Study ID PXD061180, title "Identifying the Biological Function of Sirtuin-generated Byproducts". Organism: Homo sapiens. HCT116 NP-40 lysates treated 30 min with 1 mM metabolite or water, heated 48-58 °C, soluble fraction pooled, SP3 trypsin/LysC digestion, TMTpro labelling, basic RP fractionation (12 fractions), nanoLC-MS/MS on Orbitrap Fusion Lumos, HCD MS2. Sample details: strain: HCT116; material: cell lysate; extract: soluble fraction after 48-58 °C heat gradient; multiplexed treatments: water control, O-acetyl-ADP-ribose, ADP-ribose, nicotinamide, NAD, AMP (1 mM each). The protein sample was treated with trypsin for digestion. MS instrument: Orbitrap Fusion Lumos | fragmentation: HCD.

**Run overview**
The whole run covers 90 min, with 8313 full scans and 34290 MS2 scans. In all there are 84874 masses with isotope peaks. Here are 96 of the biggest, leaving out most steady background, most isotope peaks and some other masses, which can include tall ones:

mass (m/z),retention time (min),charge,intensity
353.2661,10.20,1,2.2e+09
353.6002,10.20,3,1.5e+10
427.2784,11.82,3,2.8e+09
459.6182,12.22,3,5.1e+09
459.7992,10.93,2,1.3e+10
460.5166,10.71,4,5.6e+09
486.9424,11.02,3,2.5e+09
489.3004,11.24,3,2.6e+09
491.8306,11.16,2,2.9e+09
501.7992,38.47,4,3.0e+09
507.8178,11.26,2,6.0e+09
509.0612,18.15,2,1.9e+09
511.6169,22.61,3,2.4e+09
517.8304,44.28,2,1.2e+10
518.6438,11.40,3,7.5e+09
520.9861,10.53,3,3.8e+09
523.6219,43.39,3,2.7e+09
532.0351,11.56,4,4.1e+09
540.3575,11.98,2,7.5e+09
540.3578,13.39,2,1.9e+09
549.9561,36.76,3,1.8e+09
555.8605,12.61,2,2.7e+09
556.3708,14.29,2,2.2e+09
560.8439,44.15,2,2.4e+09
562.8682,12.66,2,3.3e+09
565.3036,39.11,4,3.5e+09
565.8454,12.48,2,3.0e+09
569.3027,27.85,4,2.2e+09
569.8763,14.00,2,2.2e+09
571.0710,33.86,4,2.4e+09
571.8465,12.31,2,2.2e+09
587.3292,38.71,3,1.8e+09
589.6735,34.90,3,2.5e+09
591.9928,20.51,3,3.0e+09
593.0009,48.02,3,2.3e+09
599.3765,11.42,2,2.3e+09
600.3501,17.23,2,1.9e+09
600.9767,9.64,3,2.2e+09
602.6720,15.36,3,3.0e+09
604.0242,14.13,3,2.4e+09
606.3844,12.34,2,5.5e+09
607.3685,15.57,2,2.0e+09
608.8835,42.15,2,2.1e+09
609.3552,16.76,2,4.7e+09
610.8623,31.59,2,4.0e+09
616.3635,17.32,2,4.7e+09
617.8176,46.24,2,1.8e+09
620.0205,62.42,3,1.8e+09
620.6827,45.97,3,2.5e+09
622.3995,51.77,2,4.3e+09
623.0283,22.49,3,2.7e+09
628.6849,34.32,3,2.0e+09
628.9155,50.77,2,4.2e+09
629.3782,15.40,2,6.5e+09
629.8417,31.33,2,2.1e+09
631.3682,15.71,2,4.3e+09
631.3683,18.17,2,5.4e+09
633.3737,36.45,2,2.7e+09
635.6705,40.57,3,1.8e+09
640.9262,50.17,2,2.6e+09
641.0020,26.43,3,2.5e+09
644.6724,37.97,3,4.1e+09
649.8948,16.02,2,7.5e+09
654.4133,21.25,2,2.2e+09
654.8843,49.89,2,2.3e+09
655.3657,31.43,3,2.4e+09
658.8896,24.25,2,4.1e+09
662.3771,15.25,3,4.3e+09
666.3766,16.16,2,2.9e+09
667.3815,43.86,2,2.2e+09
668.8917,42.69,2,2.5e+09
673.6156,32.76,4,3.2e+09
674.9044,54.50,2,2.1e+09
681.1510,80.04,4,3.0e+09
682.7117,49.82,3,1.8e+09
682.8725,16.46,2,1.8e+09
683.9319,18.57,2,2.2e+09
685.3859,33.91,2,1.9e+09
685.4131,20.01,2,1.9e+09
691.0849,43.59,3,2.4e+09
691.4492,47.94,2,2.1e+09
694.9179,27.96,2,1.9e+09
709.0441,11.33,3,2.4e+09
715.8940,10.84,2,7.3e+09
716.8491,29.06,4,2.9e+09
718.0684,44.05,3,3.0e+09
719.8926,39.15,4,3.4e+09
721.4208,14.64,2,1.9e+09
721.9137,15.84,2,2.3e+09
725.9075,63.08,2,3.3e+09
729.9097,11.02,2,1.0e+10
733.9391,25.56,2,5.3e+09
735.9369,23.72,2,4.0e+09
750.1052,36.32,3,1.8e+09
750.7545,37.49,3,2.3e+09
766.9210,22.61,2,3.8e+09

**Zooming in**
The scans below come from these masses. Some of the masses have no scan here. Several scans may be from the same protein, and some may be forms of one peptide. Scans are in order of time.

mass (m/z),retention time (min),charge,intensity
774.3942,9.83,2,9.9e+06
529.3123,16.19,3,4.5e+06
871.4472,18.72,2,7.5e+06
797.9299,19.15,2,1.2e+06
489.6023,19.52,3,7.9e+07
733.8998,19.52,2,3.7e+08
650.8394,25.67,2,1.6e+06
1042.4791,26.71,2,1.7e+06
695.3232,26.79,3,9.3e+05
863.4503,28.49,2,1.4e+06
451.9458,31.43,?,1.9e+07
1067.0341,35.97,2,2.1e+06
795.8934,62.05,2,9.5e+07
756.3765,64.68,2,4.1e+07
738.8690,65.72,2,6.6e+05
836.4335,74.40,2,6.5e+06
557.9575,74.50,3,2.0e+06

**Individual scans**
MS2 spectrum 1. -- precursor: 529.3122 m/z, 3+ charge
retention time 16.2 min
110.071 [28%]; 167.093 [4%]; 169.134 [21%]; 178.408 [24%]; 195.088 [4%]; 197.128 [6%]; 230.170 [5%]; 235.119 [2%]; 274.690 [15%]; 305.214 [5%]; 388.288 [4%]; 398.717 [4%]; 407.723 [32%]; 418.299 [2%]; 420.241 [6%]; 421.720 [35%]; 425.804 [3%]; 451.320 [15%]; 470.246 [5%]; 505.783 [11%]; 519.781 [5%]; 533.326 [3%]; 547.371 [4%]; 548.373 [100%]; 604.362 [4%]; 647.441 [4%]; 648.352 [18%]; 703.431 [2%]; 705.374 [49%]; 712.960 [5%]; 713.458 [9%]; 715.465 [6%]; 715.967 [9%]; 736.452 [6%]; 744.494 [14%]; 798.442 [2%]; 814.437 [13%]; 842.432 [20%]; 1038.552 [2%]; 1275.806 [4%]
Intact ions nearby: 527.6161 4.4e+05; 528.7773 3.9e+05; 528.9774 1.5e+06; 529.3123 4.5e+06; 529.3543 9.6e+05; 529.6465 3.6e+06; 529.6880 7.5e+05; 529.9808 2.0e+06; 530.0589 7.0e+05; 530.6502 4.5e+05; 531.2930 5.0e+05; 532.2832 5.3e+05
Best candidate: (+304.21)-DLDGHPVPK(+304.21)
Estimated probability: 0.99
Source protein: Transketolase (TKT, P29401)
Labelled peaks: 451.32: y_1 | 548.37: y_2 | 274.69: y_2++ | 647.44: y_3 | 744.49: y_4 | 420.24: b_1 | 533.33: b_2 | 648.35: b_3 | 705.37: b_4 | 842.43: b_5 | 421.72: b_5++ | 470.25: b_6++ | 1038.55: b_7 | 519.78: b_7++ | 814.44: a_5 | 167.09: internal GH-CO | 169.13: internal PV-CO | 195.09: internal GH | 197.13: internal PV | 235.12: internal HP | 110.07: Imm-H | 305.21: whole tag

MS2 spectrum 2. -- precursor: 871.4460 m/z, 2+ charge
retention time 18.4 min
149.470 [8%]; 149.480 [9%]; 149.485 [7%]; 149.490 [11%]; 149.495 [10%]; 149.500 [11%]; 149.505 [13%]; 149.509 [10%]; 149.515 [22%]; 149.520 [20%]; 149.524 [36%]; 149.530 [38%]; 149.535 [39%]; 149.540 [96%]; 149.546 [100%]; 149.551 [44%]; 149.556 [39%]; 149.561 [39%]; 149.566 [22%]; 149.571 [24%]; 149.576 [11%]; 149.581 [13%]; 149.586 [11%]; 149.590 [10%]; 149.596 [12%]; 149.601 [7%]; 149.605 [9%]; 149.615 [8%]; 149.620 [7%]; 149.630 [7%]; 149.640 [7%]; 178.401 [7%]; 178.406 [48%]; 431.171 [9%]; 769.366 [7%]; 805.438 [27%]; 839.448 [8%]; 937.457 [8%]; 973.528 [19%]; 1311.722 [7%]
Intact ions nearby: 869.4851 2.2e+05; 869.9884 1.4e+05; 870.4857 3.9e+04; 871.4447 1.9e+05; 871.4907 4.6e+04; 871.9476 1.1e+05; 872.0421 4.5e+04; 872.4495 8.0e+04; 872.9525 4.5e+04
Best candidate: not identified

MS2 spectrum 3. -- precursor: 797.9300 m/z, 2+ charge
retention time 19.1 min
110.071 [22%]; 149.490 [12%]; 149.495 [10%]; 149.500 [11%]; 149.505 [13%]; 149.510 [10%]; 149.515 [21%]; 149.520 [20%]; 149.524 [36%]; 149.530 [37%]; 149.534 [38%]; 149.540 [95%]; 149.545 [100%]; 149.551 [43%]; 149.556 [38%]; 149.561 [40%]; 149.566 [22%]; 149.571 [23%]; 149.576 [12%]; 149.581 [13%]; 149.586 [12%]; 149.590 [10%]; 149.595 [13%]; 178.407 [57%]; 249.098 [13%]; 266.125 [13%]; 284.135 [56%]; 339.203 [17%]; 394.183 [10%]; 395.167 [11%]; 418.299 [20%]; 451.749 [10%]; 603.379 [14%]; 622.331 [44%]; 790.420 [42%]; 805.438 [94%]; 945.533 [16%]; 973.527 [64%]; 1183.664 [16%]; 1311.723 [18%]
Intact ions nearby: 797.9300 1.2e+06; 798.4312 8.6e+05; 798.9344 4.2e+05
Best candidate: (+304.21)-LGQSDPAPLQHQ
Estimated probability: 0.99
Source protein: Transketolase (TKT, P29401)
Labelled peaks: 284.14: y_2 | 622.33: y_5 | 790.42: y_7 | 418.30: b_1 | 603.38: b_3 | 805.44: b_5 | 973.53: b_7 | 1183.66: b_9 | 1311.72: b_10 | 266.13: y_2-H2O | 394.18: y_3-H2O | 395.17: y_3-NH3 | 945.53: a_7 | 339.20: internal PLQ | 110.07: Imm-H

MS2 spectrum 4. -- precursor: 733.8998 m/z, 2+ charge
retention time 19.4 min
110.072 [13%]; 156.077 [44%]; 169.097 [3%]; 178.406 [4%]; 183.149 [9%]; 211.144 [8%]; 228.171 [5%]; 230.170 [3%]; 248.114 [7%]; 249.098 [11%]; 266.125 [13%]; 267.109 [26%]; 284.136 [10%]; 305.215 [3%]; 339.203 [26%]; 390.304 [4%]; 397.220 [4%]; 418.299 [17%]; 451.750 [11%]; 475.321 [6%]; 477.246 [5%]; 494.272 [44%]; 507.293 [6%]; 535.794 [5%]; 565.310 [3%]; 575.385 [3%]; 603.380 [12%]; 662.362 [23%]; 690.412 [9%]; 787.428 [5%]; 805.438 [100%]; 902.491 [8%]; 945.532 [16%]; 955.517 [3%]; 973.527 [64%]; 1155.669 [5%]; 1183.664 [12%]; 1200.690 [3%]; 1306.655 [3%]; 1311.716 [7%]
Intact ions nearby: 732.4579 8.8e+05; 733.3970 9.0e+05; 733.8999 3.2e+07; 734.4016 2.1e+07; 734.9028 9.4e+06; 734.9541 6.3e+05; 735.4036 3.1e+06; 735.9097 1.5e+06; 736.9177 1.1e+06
Against scan 3, the neutral mass is about 128.06 Da lighter. The peaks in common include that scan's b_1, b_3, b_5, b_7, b_9 and b_10. Moved by the same mass: that scan's y_2 to 156.08 (y_1 here), y_5 to 494.27 (y_4 here), y_7 to 662.36 (y_6 here).
Best candidate: (+304.21)-LGQSDPAPLQH
Estimated probability: 0.99
Source protein: Transketolase (TKT, P29401)
Labelled peaks: 156.08: y_1 | 284.14: y_2 | 397.22: y_3 | 494.27: y_4 | 565.31: y_5 | 662.36: y_6 | 418.30: b_1 | 475.32: b_2 | 603.38: b_3 | 690.41: b_4 | 805.44: b_5 | 902.49: b_6 | 973.53: b_7 | 1183.66: b_9 | 1311.72: b_10 | 266.13: y_2-H2O | 267.11: y_2-NH3 | 477.25: y_4-NH3 | 787.43: b_5-H2O | 955.52: b_7-H2O | 390.30: a_1 | 575.39: a_3 | 945.53: a_7 | 1155.67: a_9 | 169.10: internal PA | 183.15: internal PL-CO | 211.14: internal PL | 339.20: internal PLQ | 507.29: internal PAPLQ | 110.07: Imm-H | 305.22: whole tag

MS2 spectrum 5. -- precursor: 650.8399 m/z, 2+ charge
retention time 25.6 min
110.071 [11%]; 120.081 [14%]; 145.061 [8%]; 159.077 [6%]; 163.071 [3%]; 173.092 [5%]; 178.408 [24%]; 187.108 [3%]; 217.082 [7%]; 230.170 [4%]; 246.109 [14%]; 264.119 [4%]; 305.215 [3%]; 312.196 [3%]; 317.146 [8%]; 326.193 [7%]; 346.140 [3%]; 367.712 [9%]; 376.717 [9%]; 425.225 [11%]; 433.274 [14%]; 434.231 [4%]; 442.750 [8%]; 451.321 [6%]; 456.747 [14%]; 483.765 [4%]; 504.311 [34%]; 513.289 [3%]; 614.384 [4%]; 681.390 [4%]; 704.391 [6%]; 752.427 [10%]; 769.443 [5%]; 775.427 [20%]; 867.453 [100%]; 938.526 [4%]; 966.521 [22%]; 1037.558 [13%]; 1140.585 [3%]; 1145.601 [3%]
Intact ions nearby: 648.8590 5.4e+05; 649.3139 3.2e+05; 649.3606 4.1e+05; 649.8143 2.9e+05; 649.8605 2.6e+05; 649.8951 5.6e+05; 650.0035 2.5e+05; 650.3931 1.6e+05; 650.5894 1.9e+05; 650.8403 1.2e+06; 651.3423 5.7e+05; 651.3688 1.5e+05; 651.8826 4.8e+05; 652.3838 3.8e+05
Best candidate: (+304.21)-QAFTDVATGS
Estimated probability: 0.99
Source protein: Transketolase (TKT, P29401)
Labelled peaks: 163.07: y_2 | 264.12: y_3 | 433.27: b_1 | 504.31: b_2 | 752.43: b_4 | 867.45: b_5 | 966.52: b_6 | 1037.56: b_7 | 145.06: y_2-H2O | 246.11: y_3-H2O | 317.15: y_4-H2O | 938.53: a_6 | 159.08: internal TG | 173.09: internal AT | 217.08: internal TD | 120.08: Imm-F | 305.22: whole tag

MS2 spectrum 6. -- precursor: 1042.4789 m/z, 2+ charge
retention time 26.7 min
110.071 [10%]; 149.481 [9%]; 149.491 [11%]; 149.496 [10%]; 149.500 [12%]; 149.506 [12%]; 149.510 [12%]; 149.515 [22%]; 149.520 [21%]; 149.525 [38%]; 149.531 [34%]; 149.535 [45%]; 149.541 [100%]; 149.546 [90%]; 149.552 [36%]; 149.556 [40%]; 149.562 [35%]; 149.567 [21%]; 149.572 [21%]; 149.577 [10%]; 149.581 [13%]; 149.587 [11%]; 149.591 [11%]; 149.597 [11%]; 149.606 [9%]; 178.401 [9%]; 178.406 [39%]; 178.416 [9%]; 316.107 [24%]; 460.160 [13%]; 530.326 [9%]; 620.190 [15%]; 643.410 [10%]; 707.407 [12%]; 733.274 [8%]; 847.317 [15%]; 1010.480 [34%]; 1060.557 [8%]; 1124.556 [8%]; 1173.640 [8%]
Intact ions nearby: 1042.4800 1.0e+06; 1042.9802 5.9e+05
Best candidate: (+304.21)-M(+15.99)AAISESNINLC(+57.02)GSHC(+57.02)
Estimated probability: 0.90
Source protein: Transketolase (TKT, P29401)
Labelled peaks: 316.11: y_2 | 460.16: y_4 | 620.19: y_5 | 733.27: y_6 | 847.32: y_7 | 707.41: b_4 | 1124.56: b_8 | 530.33: b_3-CH4SO | 643.41: b_4-CH4SO | 1060.56: b_8-CH4SO | 1173.64: b_9-CH4SO | 1010.48: precursor-CH4SO++ | 110.07: Imm-H

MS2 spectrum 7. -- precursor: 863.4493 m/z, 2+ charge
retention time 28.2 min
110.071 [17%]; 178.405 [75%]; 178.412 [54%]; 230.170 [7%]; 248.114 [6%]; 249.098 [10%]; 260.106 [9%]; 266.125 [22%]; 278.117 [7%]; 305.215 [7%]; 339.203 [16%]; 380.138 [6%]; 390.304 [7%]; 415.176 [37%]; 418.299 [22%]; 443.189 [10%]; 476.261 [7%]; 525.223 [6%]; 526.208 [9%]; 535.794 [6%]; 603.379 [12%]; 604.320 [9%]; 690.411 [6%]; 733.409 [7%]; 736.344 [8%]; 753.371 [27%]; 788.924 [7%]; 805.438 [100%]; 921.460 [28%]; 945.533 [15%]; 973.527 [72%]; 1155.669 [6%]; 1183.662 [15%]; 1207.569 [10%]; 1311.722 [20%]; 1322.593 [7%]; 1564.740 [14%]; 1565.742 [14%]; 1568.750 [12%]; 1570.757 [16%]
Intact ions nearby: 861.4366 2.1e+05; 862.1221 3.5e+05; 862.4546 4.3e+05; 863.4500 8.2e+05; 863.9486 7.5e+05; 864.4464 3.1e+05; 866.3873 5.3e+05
Relative to scan 3, the neutral mass is about 131.04 Da heavier. The peaks in common include scan 3's b_1, b_3, b_5, b_7, b_9 and b_10. Shifted by that mass: scan 3's y_2 to 415.18 (y_3 here), y_5 to 753.37 (y_6 here), y_7 to 921.46 (y_8 here).
Best candidate: (+304.21)-LGQSDPAPLQHQM
Estimated probability: 0.99
Source protein: Transketolase (TKT, P29401)
Labelled peaks: 278.12: y_2 | 415.18: y_3 | 753.37: y_6 | 921.46: y_8 | 418.30: b_1 | 603.38: b_3 | 690.41: b_4 | 805.44: b_5 | 973.53: b_7 | 1183.66: b_9 | 1311.72: b_10 | 788.92: b_12++ | 260.11: y_2-H2O | 525.22: y_4-H2O | 526.21: y_4-NH3 | 736.34: y_6-NH3 | 390.30: a_1 | 945.53: a_7 | 1155.67: a_9 | 266.13: internal QH | 339.20: internal PLQ | 476.26: internal PLQH | 604.32: internal PLQHQ | 110.07: Imm-H | 305.22: whole tag

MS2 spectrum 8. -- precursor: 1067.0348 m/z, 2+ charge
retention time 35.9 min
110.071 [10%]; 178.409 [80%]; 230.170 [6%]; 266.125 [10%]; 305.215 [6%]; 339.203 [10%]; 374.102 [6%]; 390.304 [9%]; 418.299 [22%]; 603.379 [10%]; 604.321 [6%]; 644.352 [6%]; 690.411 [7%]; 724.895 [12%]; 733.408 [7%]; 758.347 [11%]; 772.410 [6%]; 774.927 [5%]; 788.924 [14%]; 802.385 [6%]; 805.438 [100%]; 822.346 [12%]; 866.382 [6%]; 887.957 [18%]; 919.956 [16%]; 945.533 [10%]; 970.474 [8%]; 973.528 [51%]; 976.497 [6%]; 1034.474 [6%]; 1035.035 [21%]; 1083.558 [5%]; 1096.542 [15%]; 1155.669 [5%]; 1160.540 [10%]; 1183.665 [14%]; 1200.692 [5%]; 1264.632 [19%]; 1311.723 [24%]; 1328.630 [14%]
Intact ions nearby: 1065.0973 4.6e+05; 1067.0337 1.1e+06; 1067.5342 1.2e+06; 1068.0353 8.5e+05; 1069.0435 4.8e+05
Relative to scan 7, the neutral mass is about 407.17 Da heavier. Recurring here: scan 7's b_1, b_3, b_4, b_5, b_7, b_9, b_10 and b_12++. Shifted by that mass: that scan's y_3 to 822.35 (y_6 here), y_6 to 1160.54 (y_9 here), y_8 to 1328.63 (y_11 here).
Best candidate: (+304.21)-LGQSDPAPLQHQM(+15.99)DIY
Estimated probability: 0.99
Source protein: Transketolase (TKT, P29401)
Labelled peaks: 822.35: y_6 | 1160.54: y_9 | 1328.63: y_11 | 418.30: b_1 | 603.38: b_3 | 690.41: b_4 | 805.44: b_5 | 973.53: b_7 | 1183.67: b_9 | 1311.72: b_10 | 724.90: b_11++ | 788.92: b_12++ | 919.96: b_14++ | 976.50: b_15++ | 758.35: y_6-CH4SO | 1096.54: y_9-CH4SO | 1264.63: y_11-CH4SO | 390.30: a_1 | 945.53: a_7 | 1155.67: a_9 | 1035.04: precursor-CH4SO++ | 266.13: internal QH | 339.20: internal PLQ | 604.32: internal PLQHQ | 644.35: internal PAPLQH | 110.07: Imm-H | 305.22: whole tag

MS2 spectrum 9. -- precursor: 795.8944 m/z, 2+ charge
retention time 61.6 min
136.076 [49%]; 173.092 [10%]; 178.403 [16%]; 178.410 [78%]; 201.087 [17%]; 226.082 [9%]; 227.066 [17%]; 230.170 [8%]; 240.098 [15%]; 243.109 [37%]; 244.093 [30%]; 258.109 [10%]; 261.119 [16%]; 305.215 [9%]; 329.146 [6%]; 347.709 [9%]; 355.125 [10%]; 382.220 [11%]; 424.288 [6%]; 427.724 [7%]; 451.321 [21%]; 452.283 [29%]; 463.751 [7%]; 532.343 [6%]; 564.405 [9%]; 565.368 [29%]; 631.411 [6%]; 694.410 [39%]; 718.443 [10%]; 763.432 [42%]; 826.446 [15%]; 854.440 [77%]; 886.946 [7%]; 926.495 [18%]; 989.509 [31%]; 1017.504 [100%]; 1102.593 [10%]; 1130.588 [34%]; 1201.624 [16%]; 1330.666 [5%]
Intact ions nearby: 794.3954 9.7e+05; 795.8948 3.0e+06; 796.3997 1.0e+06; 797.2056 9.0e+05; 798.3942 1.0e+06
Best candidate: (+304.21)-FIEC(+57.02)YIAEQN
Estimated probability: 0.99
Source protein: Transketolase (TKT, P29401)
Labelled peaks: 261.12: y_2 | 452.28: b_1 | 565.37: b_2 | 694.41: b_3 | 854.44: b_4 | 1017.50: b_5 | 1130.59: b_6 | 1201.62: b_7 | 1330.67: b_8 | 243.11: y_2-H2O | 244.09: y_2-NH3 | 424.29: a_1 | 826.45: a_4 | 989.51: a_5 | 1102.59: a_6 | 173.09: internal AE-CO | 201.09: internal AE | 240.10: internal EQ-H2O | 258.11: internal EQ | 329.15: internal AEQ | 136.08: Imm-Y | 305.22: whole tag

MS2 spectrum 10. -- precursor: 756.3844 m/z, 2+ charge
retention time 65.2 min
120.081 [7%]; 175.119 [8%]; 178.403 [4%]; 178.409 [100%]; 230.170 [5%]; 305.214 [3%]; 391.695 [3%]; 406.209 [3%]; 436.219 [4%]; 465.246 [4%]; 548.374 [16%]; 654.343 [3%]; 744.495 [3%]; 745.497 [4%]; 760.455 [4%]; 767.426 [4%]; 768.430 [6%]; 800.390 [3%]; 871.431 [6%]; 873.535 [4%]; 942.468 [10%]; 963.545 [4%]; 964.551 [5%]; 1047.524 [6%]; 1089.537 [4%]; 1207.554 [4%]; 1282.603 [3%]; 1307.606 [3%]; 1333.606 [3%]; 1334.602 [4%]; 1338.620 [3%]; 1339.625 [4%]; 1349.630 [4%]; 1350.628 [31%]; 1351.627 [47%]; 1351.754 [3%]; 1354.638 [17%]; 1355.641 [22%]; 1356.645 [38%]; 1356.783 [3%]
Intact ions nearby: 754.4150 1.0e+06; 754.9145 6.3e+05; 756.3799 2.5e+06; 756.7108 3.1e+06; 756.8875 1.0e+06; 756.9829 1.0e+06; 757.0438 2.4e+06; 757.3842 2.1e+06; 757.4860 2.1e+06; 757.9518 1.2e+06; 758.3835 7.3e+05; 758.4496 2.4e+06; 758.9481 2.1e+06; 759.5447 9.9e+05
Best candidate: (+304.21)-C(+57.02)STFAAFFTR
Estimated probability: 0.90
Source protein: Transketolase (TKT, P29401)
Labelled peaks: 175.12: y_1 | 1047.52: y_9 | 465.25: b_1 | 800.39: b_4 | 871.43: b_5 | 942.47: b_6 | 1089.54: b_7 | 406.21: y_3-NH3 | 120.08: Imm-F | 305.21: whole tag

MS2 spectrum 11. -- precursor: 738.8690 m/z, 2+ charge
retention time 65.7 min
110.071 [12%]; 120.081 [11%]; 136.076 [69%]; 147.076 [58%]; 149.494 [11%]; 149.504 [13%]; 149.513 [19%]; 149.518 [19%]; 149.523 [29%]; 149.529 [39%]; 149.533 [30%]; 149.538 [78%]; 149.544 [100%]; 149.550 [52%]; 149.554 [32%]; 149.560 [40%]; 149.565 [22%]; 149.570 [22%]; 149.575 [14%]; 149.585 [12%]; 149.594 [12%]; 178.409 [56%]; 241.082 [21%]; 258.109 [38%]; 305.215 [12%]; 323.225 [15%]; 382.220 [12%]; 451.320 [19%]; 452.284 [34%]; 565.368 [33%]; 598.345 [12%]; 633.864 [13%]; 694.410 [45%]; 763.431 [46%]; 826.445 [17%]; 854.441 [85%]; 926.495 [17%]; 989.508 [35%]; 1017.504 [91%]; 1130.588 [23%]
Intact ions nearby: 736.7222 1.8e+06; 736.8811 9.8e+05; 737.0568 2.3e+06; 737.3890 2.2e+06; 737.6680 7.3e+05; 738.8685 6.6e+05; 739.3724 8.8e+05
Compared with scan 9, this peptide measures about 114.05 Da lighter. Shared peaks include scan 9's b_1, b_2, b_3, b_4, b_5 and b_6.
Best candidate: (+304.21)-FIEC(+57.02)YIAEQ
Estimated probability: 0.99
Source protein: Transketolase (TKT, P29401)
Labelled peaks: 147.08: y_1 | 452.28: b_1 | 565.37: b_2 | 694.41: b_3 | 854.44: b_4 | 1017.50: b_5 | 1130.59: b_6 | 258.11: y_2-H2O | 826.45: a_4 | 989.51: a_5 | 120.08: Imm-F | 136.08: Imm-Y | 305.22: whole tag

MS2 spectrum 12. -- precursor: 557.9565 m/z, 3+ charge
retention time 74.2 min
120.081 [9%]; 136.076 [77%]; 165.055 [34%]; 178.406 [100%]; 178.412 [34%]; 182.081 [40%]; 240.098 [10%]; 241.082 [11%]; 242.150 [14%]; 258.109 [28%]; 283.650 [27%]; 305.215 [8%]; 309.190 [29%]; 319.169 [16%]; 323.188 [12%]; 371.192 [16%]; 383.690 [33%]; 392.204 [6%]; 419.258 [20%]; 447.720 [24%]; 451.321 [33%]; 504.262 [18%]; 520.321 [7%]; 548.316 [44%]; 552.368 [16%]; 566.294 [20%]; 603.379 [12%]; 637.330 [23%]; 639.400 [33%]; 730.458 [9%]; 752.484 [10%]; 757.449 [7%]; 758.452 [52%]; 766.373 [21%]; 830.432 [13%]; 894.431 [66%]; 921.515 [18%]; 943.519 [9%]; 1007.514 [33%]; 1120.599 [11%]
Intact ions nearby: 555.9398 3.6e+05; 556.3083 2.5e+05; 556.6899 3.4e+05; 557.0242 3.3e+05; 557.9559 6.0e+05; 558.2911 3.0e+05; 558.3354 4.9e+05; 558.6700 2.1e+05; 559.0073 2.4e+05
Best candidate: (+304.21)-NM(+15.99)AEQIIQEIY
Estimated probability: 0.99
Source protein: Transketolase (TKT, P29401)
Labelled peaks: 182.08: y_1 | 419.26: b_1 | 566.29: b_2 | 637.33: b_3 | 766.37: b_4 | 894.43: b_5 | 1007.51: b_6 | 1120.60: b_7 | 830.43: b_5-CH4SO | 943.52: b_6-CH4SO | 371.19: internal EQI | 136.08: Imm-Y | 305.22: whole tag

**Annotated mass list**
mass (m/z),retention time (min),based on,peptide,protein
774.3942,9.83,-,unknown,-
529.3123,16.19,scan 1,(+304.21)-DLDGHPVPK(+304.21),TKT
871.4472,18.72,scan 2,unknown,-
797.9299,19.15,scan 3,(+304.21)-LGQSDPAPLQHQ,TKT
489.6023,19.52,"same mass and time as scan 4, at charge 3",(+304.21)-LGQSDPAPLQH,TKT
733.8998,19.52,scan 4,(+304.21)-LGQSDPAPLQH,TKT
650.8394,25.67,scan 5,(+304.21)-QAFTDVATGS,TKT
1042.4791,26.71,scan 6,(+304.21)-M(+15.99)AAISESNINLC(+57.02)GSHC(+57.02),TKT
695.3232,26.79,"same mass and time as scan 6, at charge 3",(+304.21)-M(+15.99)AAISESNINLC(+57.02)GSHC(+57.02),TKT
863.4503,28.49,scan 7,(+304.21)-LGQSDPAPLQHQM,TKT
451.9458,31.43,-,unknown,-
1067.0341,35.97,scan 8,(+304.21)-LGQSDPAPLQHQM(+15.99)DIY,TKT
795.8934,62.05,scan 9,(+304.21)-FIEC(+57.02)YIAEQN,TKT
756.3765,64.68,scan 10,(+304.21)-C(+57.02)STFAAFFTR,TKT
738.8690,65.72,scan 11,(+304.21)-FIEC(+57.02)YIAEQ,TKT
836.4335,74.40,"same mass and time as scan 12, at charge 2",(+304.21)-NM(+15.99)AEQIIQEIY,TKT
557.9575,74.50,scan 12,(+304.21)-NM(+15.99)AEQIIQEIY,TKT

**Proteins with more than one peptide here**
- Scans 1, 3, 4, 5, 6, 7, 8, 9, 10, 11 and 12: 11 peptides of Transketolase (TKT, P29401). These scans cover residues 106-124, 187-202, 265-275, 359-368, 386-395 and 402-417 of its 623 residues.